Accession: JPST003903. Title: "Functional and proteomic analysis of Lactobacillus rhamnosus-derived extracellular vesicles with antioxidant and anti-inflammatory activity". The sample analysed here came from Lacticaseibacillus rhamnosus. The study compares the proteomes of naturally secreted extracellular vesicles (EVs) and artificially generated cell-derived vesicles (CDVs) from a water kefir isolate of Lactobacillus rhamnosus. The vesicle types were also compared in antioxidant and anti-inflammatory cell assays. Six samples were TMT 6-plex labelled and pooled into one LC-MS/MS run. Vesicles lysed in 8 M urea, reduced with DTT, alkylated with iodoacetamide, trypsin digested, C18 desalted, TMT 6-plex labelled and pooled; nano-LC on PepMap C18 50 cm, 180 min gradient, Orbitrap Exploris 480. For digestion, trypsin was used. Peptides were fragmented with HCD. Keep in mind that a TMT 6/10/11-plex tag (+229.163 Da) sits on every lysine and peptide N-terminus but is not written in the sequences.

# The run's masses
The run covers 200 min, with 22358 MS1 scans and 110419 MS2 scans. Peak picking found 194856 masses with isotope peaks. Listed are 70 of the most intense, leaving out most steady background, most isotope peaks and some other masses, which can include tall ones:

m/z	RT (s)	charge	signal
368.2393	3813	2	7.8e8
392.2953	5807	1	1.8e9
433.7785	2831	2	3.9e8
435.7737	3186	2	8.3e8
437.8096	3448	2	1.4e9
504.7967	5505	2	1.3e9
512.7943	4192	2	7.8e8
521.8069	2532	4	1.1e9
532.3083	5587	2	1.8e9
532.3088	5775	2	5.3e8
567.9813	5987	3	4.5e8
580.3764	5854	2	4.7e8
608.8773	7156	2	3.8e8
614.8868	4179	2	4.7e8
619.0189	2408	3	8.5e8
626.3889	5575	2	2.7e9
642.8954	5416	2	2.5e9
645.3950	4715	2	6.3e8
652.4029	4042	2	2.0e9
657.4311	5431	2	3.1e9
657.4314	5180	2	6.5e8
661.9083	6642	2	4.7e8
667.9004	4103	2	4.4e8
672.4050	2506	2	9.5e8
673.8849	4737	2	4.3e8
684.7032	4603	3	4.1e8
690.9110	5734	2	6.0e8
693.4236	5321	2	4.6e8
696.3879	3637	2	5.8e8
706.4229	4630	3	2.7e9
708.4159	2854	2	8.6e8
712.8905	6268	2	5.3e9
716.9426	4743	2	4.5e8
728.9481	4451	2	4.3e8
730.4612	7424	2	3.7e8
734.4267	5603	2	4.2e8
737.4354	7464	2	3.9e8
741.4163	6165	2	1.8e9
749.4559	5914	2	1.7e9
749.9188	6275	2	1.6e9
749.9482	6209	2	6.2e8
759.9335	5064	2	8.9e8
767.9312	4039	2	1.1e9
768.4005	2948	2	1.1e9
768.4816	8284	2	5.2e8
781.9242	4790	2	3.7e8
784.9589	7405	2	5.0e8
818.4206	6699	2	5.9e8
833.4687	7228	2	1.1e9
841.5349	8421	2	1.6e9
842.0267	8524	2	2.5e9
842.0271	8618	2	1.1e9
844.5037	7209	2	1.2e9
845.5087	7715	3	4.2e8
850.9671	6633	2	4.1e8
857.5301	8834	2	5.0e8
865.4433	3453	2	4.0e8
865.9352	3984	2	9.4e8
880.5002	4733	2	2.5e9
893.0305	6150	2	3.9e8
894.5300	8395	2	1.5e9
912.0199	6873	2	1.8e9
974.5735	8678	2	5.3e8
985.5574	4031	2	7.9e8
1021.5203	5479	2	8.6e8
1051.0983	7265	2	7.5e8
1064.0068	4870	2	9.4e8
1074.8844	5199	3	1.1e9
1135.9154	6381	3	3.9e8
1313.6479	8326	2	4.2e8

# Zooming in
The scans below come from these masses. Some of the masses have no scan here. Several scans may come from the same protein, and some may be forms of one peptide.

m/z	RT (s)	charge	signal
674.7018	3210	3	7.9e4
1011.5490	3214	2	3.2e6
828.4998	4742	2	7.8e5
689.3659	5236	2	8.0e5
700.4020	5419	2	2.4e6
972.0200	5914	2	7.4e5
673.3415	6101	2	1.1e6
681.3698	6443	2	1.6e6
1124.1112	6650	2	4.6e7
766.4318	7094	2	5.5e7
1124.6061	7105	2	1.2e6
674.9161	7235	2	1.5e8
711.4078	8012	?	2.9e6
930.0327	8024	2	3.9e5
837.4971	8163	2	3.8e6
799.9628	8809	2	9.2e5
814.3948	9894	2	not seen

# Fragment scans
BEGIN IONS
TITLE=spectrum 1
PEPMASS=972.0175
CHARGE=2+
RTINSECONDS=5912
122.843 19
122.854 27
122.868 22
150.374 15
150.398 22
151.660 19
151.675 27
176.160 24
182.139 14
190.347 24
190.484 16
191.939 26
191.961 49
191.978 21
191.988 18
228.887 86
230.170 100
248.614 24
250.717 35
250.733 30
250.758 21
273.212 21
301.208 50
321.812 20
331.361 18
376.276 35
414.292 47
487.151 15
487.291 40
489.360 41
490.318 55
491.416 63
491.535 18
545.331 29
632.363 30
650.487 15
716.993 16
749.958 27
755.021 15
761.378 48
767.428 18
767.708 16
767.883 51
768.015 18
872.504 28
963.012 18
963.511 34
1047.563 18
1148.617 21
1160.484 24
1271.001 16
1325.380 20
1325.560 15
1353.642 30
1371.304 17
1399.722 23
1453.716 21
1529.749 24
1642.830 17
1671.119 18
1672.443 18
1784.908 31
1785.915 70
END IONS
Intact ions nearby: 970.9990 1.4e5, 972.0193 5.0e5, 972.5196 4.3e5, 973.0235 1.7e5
Peak labels: 376.276 y1 +K, 490.318 y2 +N, 1047.563 y7, 1148.617 y8 +T, 1529.749 y11 +MSY, 1642.830 y12 +L, 301.208 b1 +A, 414.292 b2 +L, 545.331 b3 +M, 632.363 b4 +S, 1453.716 b11, 273.212 a1, 963.012 precursor-H2O²⁺, 963.511 precursor-NH3²⁺, 230.170 tag ion
Best match: ALMSYTSQNLDNK
Estimated confidence: very strong, 99%
Protein: Penicillin-binding protein (CYJ91_01840, A0AAP8J3K1)

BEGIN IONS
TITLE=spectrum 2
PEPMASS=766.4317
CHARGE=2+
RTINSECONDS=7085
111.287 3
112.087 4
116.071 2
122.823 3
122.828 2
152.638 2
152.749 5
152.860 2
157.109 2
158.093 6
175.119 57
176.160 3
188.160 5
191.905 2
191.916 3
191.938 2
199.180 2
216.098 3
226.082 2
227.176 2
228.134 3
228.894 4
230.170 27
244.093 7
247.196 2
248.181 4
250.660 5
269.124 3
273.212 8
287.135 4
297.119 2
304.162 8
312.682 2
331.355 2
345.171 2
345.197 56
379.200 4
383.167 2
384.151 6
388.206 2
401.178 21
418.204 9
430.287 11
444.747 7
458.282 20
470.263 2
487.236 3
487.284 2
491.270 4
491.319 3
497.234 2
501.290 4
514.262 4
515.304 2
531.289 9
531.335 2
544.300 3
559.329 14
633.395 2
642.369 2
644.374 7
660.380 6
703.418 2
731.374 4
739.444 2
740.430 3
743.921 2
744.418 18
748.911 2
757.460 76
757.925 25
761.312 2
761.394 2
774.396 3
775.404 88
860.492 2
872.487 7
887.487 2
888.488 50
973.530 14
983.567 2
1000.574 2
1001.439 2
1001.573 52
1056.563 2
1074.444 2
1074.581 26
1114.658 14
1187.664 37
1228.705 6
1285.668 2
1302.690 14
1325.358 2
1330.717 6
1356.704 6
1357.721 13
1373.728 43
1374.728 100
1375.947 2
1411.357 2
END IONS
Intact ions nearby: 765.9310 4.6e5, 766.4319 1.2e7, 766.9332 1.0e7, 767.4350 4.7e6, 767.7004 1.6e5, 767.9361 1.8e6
Peak labels: 175.119 y1 +R, 304.162 y2 +E, 418.204 y3 +N, 531.289 y4 +I, 644.374 y5 +L, 757.460 y6 +L, 872.487 y7 +D, 973.530 y8 +T, 1074.581 y9 +T, 1187.664 y10 +L, 345.197 b1 +D, 458.282 b2 +L, 559.329 b3 +T, 660.380 b4 +T, 775.404 b5 +D, 888.488 b6 +L, 1001.573 b7 +L, 1114.658 b8 +I, 1228.705 b9 +N, 157.109 y1-H2O, 158.093 y1-NH3, 287.135 y2-NH3, 401.178 y3-NH3, 514.262 y4-NH3, 739.444 y6-H2O, 740.430 y6-NH3, 1056.563 y9-H2O, 642.369 b4-H2O, 983.567 b7-H2O, 430.287 a2, 531.335 a3, 860.492 a6, 757.925 precursor-NH3²⁺, 199.180 int. LL-CO, 216.098 int. NE-CO, 226.082 int. NE-H2O, 227.176 int. LL, 228.134 int. IN, 244.093 int. NE, 470.263 int. LINE, 112.087 immonium R-NH3, 230.170 tag ion
Best match: DLTTDLLINER
Estimated confidence: very strong, 99%
Protein: Large ribosomal subunit protein bL17 (rplQ, A0A0D6U9Y8)

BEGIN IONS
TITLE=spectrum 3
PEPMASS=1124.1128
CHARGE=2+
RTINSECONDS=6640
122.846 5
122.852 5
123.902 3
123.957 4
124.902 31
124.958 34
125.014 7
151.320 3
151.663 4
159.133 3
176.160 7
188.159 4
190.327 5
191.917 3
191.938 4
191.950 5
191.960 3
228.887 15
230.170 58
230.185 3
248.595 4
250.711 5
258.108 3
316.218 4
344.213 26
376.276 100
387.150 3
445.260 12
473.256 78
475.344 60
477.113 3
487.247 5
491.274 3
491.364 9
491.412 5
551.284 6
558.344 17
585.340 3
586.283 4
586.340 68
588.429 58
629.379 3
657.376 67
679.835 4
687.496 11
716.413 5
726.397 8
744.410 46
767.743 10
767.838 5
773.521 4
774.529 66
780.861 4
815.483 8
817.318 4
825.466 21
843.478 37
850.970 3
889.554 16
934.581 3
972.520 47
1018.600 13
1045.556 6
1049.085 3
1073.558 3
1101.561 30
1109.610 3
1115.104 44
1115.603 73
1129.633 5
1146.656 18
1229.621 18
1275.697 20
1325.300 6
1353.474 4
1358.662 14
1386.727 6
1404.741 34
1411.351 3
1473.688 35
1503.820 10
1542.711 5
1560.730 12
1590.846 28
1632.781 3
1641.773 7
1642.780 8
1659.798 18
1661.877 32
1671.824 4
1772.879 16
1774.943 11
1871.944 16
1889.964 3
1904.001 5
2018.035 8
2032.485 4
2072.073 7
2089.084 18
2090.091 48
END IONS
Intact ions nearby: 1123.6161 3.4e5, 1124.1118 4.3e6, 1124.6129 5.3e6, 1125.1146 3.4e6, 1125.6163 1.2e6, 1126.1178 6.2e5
Peak labels: 376.276 y1 +K, 475.344 y2 +V, 588.429 y3 +I, 687.496 y4 +V, 774.529 y5 +S, 889.554 y6 +D, 1018.600 y7 +E, 1146.656 y8 +Q, 1275.697 y9 +E, 1404.741 y10 +E, 1503.820 y11 +V, 1590.846 y12 +S, 1661.877 y13 +A, 1904.001 y15 +EI, 344.213 b1 +N, 473.256 b2 +E, 586.340 b3 +I, 657.376 b4 +A, 744.410 b5 +S, 843.478 b6 +V, 972.520 b7 +E, 1101.561 b8 +E, 1229.621 b9 +Q, 1358.662 b10 +E, 1473.688 b11 +D, 1560.730 b12 +S, 1659.798 b13 +V, 1772.879 b14 +I, 1871.944 b15 +V, 1129.633 y8-NH3, 1386.727 y10-H2O, 726.397 b5-H2O, 825.466 b6-H2O, 1542.711 b12-H2O, 1641.773 b13-H2O, 316.218 a1, 445.260 a2, 558.344 a3, 629.379 a4, 716.413 a5, 815.483 a6, 1115.104 precursor-H2O²⁺, 1115.603 precursor-NH3²⁺, 258.108 int. EQ, 387.150 int. EEQ, 230.170 tag ion, 1642.780 b13-H2O iso1
Best match: NEIASVEEQEDSVIVK
Estimated confidence: very strong, 99%
Protein: Large ribosomal subunit protein bL17 (rplQ, A0A0D6U9Y8)

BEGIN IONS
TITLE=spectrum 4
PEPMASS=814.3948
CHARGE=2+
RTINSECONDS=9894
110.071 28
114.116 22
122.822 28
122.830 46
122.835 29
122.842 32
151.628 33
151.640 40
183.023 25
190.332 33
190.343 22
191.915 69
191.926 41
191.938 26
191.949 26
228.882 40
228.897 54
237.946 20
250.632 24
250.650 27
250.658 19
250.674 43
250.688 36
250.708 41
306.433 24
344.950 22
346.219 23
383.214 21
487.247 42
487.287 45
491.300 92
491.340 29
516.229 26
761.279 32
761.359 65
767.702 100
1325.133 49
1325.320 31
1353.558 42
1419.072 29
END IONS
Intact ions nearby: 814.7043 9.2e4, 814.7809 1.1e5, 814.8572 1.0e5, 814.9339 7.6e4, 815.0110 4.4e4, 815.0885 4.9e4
Peak labels: none
Best match: unidentified

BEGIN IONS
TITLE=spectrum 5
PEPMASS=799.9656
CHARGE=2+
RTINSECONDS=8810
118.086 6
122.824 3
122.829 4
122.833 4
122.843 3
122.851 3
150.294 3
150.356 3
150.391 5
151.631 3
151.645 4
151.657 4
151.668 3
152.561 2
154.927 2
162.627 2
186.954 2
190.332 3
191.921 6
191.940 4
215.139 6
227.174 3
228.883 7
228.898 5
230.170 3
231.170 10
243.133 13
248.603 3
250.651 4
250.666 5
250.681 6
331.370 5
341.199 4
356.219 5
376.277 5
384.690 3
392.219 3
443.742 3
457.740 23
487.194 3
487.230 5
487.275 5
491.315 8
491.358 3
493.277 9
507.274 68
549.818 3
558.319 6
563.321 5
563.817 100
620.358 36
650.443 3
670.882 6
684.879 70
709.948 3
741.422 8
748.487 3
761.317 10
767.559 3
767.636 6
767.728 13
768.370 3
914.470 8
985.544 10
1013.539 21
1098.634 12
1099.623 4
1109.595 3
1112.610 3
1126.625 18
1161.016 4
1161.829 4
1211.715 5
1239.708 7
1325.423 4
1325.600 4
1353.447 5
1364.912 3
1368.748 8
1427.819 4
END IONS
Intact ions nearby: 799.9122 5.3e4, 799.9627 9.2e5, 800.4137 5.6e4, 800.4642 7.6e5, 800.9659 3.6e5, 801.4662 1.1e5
Peak labels: 118.086 y1 +V, 231.170 y2 +L, 558.319 b3 +RGD, 392.219 b6²⁺ +GAP, 914.470 b7 +M, 457.740 b7²⁺, 1013.539 b8 +V, 507.274 b8²⁺, 1126.625 b9 +I, 563.817 b9²⁺, 1239.708 b10 +I, 620.358 b10²⁺, 1368.748 b11 +E, 684.879 b11²⁺, 741.422 b12²⁺ +L, 1109.595 b9-NH3, 985.544 a8, 1098.634 a9, 1211.715 a10, 215.139 int. IE-CO, 227.174 int. II, 243.133 int. IE, 356.219 int. IIE, 230.170 tag ion
Best match: RGDGAPMVIIELV
Estimated confidence: very strong, 99%
Protein: Large ribosomal subunit protein bL17 (rplQ, A0A0D6U9Y8)

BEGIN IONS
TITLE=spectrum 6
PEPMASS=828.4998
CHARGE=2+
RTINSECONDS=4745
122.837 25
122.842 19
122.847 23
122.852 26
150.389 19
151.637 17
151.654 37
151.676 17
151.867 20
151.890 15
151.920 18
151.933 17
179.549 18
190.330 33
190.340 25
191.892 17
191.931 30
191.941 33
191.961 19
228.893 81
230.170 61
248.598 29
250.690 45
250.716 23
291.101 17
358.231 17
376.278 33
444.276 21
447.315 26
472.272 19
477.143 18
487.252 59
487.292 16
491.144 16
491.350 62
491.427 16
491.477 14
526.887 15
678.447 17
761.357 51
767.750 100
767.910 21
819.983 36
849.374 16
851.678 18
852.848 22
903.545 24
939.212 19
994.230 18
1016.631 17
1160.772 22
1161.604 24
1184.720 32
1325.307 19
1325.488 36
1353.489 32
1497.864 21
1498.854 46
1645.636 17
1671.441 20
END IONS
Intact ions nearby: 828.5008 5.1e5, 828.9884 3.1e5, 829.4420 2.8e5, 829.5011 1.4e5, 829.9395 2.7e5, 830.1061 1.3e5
Peak labels: 376.278 y1 +K, 447.315 y2 +A, 903.545 y7, 1016.631 y8 +L, 1184.720 y10 +PA, 358.231 b1 +Q, 472.272 b2 +N, 444.276 a2, 819.983 precursor-NH3²⁺, 230.170 tag ion
Best match: QNPALNATGIAK
Estimated confidence: moderate, 70%
Could also be: something else (very weak, 30%)
Protein: Penicillin-binding protein (CYJ91_01840, A0AAP8J3K1), if the peptide is right

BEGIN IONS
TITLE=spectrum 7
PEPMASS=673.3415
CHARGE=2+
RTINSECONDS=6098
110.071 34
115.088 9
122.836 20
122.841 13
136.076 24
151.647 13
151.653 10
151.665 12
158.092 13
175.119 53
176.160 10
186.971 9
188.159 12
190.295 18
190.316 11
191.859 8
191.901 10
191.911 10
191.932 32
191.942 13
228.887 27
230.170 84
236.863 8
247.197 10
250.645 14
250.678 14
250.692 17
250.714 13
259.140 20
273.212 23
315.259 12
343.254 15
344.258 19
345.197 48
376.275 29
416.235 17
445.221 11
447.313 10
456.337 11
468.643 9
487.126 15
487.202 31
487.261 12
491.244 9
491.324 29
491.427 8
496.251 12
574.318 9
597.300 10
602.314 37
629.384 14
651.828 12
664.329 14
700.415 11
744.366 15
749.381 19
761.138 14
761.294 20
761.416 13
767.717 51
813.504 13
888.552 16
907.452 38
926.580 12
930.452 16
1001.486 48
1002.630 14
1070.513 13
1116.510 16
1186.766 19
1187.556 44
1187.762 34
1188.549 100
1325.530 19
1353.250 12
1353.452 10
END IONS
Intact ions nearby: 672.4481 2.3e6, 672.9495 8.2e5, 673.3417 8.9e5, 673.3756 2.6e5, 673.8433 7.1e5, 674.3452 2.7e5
Peak labels: 175.119 y1 +R, 496.251 y4 +GYT, 597.300 y5 +T, 744.366 y6 +F, 930.452 y7 +W, 1001.486 y8 +A, 345.197 b1 +D, 416.235 b2 +A, 602.314 b3 +W, 749.381 b4 +F, 907.452 b6 +TG, 1070.513 b7 +Y, 158.092 y1-NH3, 259.140 y2-NH3, 574.318 a3, 136.076 immonium Y, 230.170 tag ion
Best match: DAWFTGYTR
Estimated confidence: very strong, 99%
Protein: Penicillin-binding protein (CYJ91_01840, A0AAP8J3K1)

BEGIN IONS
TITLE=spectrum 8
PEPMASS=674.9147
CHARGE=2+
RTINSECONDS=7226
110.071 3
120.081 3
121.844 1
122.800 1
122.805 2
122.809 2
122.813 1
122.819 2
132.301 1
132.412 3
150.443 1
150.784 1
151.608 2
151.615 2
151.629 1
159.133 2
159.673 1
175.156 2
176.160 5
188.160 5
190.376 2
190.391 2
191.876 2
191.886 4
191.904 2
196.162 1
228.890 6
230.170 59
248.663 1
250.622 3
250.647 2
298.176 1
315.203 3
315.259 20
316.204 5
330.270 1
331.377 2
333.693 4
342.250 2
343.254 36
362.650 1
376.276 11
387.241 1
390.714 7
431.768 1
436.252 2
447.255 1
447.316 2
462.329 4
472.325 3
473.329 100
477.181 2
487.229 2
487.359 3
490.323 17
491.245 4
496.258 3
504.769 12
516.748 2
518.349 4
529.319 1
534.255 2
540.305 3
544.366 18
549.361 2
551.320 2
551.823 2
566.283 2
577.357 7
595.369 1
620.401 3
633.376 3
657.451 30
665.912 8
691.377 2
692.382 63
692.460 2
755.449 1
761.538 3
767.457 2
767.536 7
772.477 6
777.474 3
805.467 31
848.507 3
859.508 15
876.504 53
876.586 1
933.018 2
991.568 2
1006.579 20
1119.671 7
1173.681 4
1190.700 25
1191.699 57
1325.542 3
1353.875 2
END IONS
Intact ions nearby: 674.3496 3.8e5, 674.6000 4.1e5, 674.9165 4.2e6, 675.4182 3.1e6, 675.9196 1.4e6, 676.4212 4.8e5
Peak labels: 376.276 y1 +K, 473.329 y2 +P, 544.366 y3 +A, 657.451 y4 +L, 772.477 y5 +D, 859.508 y6 +S, 1006.579 y7 +F, 343.254 b1 +L, 490.323 b2 +F, 577.357 b3 +S, 692.382 b4 +D, 805.467 b5 +L, 876.504 b6 +A, 755.449 y5-NH3, 315.259 a1, 462.329 a2, 549.361 a3, 777.474 a5, 848.507 a6, 665.912 precursor-H2O²⁺, 120.081 immonium F, 230.170 tag ion
Best match: LFSDLAPK
Estimated confidence: very strong, 99%
Protein: Large ribosomal subunit protein bL17 (rplQ, A0A0D6U9Y8)

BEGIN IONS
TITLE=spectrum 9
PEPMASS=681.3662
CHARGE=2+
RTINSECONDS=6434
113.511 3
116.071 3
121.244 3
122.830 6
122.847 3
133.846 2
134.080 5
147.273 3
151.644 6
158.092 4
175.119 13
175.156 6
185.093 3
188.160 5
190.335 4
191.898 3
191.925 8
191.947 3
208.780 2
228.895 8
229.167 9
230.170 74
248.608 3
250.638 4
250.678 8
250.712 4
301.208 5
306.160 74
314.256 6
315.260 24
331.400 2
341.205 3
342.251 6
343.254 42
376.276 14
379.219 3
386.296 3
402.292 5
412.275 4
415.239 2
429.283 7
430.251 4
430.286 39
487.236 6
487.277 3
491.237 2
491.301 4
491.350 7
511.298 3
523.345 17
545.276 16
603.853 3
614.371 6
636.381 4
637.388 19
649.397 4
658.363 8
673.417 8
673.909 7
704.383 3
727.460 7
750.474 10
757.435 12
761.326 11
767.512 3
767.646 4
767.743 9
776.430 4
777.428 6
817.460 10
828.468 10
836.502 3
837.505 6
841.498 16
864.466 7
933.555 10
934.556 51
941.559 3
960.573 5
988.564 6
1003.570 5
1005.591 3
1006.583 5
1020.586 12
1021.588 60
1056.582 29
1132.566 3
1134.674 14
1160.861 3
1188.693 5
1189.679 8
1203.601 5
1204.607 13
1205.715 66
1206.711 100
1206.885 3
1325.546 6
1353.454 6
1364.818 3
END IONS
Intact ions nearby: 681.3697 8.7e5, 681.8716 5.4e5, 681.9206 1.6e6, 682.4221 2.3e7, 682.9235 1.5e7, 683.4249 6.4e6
Peak labels: 175.119 y1 +R, 306.160 y2 +M, 704.383 y6, 817.460 y7 +I, 301.208 b1 +A, 430.251 b2 +E, 545.276 b3 +D, 658.363 b4 +I, 757.435 b5 +V, 828.468 b6 +A, 941.559 b7 +L, 1056.582 b8 +D, 158.092 y1-NH3, 230.170 tag ion
Best match: AEDIVALDMR
Estimated confidence: very strong, 99%
Protein: Ribosomal silencing factor RsfS (rsfS, A0A0E3CRP2)

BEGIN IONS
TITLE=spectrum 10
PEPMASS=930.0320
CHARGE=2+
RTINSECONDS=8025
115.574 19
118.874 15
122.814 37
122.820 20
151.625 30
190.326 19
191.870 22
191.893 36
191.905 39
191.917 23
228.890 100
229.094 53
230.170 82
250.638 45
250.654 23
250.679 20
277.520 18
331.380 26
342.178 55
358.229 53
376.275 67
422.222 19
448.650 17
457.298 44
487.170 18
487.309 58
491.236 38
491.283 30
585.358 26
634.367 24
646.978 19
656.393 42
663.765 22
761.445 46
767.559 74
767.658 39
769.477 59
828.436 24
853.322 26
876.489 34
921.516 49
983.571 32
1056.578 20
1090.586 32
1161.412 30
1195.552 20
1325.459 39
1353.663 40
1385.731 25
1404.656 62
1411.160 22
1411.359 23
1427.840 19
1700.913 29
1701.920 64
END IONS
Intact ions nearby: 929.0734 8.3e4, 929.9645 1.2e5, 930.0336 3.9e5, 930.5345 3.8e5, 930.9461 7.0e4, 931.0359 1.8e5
Peak labels: 376.275 y1 +K, 634.367 y3 +EE, 876.489 y5 +EI, 1090.586 y7 +VD, 358.229 b1 +Q, 457.298 b2 +V, 585.358 b3 +Q, 656.393 b4 +A, 769.477 b5 +I, 983.571 b7 +VD, 487.309 y2-H2O, 1385.731 y10-NH3, 921.516 precursor-NH3²⁺, 230.170 tag ion
Best match: QVQAIVDEIEEK
Estimated confidence: very strong, 99%
Protein: Ribosomal silencing factor RsfS (rsfS, A0A0E3CRP2)

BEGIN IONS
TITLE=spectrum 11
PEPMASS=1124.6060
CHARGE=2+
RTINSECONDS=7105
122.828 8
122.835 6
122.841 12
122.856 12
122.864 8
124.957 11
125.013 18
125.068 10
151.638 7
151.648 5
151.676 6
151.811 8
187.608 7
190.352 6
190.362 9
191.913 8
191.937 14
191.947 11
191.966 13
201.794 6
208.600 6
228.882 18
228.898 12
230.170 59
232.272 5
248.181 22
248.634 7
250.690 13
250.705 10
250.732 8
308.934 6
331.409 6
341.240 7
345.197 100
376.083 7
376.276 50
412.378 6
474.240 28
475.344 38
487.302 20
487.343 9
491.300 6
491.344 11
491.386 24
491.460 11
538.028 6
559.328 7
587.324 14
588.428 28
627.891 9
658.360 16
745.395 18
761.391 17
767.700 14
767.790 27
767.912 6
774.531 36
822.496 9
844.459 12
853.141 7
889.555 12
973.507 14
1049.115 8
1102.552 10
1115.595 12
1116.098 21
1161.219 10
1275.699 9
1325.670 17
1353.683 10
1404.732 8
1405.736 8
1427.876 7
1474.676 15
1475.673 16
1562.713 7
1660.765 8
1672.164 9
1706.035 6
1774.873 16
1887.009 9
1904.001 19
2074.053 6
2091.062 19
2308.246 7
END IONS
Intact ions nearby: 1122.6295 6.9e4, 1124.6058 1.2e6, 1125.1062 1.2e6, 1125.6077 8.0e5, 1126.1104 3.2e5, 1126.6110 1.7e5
Against scan 3, this peptide measures about 0.99 Da heavier. Shared peaks include that scan's y1, y2, y3, y5, y6, y9, y10 and y15. Moved by the same mass: scan 3's b1 to 345.197, b2 to 474.240, b3 to 587.324, b4 to 658.360, b5 to 745.395.
Peak labels: 376.276 y1 +K, 475.344 y2 +V, 588.428 y3 +I, 774.531 y5 +SV, 889.555 y6 +D, 1275.699 y9 +EQE, 1404.732 y10 +E, 1904.001 y15, 345.197 b1 +N[+0.9840], 474.240 b2 +E, 587.324 b3 +I, 658.360 b4 +A, 745.395 b5 +S, 844.459 b6 +V, 973.507 b7 +E, 1102.552 b8 +E, 1474.676 b11 +QED, 1660.765 b13 +SV, 559.328 a3, 1115.595 precursor-H2O²⁺, 1116.098 precursor-NH3²⁺, 230.170 tag ion, 1405.736 y10 iso1, 1475.673 b11 iso1
Best match: N[+0.9840]EIASVEEQEDSVIVK
Estimated confidence: very strong, 99%
Protein: Large ribosomal subunit protein bL17 (rplQ, A0A0D6U9Y8)

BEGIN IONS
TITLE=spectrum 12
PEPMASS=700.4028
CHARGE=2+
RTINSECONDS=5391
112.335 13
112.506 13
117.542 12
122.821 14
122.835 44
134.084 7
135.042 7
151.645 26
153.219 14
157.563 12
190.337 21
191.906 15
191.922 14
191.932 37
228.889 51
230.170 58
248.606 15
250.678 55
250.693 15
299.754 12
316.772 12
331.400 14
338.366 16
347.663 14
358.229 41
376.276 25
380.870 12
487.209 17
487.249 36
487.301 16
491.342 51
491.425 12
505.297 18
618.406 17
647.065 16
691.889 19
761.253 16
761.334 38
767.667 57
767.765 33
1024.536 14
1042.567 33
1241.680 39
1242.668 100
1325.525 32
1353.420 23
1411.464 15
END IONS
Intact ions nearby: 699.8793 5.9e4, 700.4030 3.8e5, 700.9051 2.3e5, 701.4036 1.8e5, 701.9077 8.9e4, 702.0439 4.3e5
Peak labels: 376.276 y1 +K, 618.406 y3 +LE, 1042.567 y6 +FYN, 358.229 b1 +Q, 505.297 b2 +F, 1024.536 b6, 487.301 y2-H2O, 691.889 precursor-NH3²⁺, 230.170 tag ion
Best match: QFYNLEK
Estimated confidence: strong, 85%
Could also be: something else (very weak, 15%)
Protein: Ribosomal silencing factor RsfS (rsfS, A0A0E3CRP2)

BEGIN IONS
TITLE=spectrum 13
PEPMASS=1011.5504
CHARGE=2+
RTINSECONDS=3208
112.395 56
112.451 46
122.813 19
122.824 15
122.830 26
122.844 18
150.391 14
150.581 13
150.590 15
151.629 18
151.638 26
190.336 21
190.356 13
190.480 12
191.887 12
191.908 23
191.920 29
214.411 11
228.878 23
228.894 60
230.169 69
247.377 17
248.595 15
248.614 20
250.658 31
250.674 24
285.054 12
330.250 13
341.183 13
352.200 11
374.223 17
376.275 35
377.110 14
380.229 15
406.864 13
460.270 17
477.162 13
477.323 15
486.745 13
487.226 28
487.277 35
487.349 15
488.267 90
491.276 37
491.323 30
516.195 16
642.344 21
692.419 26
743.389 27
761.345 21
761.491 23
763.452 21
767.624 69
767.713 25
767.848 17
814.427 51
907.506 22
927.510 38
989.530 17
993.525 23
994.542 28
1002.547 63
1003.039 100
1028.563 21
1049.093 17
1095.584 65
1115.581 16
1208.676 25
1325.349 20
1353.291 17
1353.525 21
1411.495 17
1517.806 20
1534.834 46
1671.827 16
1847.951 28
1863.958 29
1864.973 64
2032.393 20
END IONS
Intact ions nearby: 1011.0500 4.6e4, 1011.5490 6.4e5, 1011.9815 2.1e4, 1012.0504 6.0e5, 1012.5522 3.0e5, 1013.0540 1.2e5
Peak labels: 376.275 y1 +K, 477.323 y2 +T, 692.419 y4 +NT, 763.452 y5 +A, 907.506 y7 +GS, 994.542 y8 +S, 1095.584 y9 +T, 1208.676 y10 +I, 1534.834 y14, 374.223 b2 +GS, 488.267 b3 +N, 642.344 b5 +PG, 743.389 b6 +T, 814.427 b7 +A, 927.510 b8 +I, 1028.563 b9 +T, 1115.581 b10 +S, 1517.806 y14-NH3, 460.270 a3, 1002.547 precursor-H2O²⁺, 1003.039 precursor-NH3²⁺, 230.169 tag ion
Best match: GSNPGTAITSGSANTTK
Estimated confidence: very strong, 99%
Protein: Penicillin-binding protein (CYJ91_01840, A0AAP8J3K1)

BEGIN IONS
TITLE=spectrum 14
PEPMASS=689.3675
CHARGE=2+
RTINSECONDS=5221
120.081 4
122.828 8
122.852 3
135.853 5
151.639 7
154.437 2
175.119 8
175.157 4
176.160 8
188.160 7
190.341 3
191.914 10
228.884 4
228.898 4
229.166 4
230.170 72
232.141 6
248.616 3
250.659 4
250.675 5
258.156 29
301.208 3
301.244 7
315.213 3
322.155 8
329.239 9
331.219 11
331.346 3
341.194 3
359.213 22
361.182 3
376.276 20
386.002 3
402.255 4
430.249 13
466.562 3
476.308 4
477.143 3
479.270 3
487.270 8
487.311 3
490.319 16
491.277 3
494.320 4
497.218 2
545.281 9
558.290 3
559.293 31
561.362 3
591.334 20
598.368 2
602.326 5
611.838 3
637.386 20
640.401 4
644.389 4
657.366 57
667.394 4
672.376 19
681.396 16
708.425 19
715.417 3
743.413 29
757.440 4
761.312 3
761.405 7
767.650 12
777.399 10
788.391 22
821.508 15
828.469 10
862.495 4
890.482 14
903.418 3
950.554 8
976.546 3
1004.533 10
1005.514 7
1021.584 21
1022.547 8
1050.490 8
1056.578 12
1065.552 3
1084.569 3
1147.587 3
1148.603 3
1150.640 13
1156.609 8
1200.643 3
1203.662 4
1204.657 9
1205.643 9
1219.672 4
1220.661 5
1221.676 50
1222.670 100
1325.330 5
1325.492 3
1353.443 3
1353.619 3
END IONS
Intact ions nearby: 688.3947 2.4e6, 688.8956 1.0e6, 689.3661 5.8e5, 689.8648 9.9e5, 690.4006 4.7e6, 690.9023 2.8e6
Relative to scan 9, the neutral mass is about 16.00 Da heavier. Shared peaks include scan 9's b1, b2, b3, b5, b6, b8 and y1. Moved by the same mass: scan 9's y2 to 322.155.
Peak labels: 175.119 y1 +R, 322.155 y2 +M[+15.9949], 301.208 b1 +A, 430.249 b2 +E, 545.281 b3 +D, 757.440 b5 +IV, 828.469 b6 +A, 1056.578 b8 +LD, 258.156 y2-CH4SO, 402.255 a2, 657.366 precursor-CH4SO²⁺, 230.170 tag ion
Best match: AEDIVALDM[+15.9949]R
Estimated confidence: strong, 90%
Protein: Ribosomal silencing factor RsfS (rsfS, A0A0E3CRP2)

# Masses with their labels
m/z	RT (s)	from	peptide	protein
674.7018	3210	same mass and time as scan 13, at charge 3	GSNPGTAITSGSANTTK	Penicillin-binding protein (A0AAP8J3K1)
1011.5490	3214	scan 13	GSNPGTAITSGSANTTK	Penicillin-binding protein (A0AAP8J3K1)
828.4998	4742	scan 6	QNPALNATGIAK (uncertain)	Penicillin-binding protein (A0AAP8J3K1), if the peptide is right
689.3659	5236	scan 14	AEDIVALDM[+15.9949]R	rsfS
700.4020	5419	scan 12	QFYNLEK	rsfS
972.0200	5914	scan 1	ALMSYTSQNLDNK	Penicillin-binding protein (A0AAP8J3K1)
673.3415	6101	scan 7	DAWFTGYTR	Penicillin-binding protein (A0AAP8J3K1)
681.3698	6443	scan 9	AEDIVALDMR	rsfS
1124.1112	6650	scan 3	NEIASVEEQEDSVIVK	rplQ
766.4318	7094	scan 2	DLTTDLLINER	rplQ
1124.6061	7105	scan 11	N[+0.9840]EIASVEEQEDSVIVK	rplQ
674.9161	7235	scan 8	LFSDLAPK	rplQ
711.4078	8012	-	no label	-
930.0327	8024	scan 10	QVQAIVDEIEEK	rsfS
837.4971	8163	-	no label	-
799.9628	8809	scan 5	RGDGAPMVIIELV	rplQ
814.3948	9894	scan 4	no label	-

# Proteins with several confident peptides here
- Scans 1, 7 and 13: 3 peptides of Penicillin-binding protein (CYJ91_01840, A0AAP8J3K1). These scans cover residues 598-606, 638-650 and 666-682 of its 769 residues. Scan 6 may belong here too.
- Scans 2, 3, 5, 8 and 11: 4 peptides of Large ribosomal subunit protein bL17 (rplQ, A0A0D6U9Y8). These scans cover residues 19-29, 68-83, 89-96 and 114-126 of its 126 residues.
- Scans 9, 10, 12 and 14: 3 peptides of Ribosomal silencing factor RsfS (rsfS, A0A0E3CRP2). These scans cover residues 20-29, 48-59 and 97-103 of its 119 residues.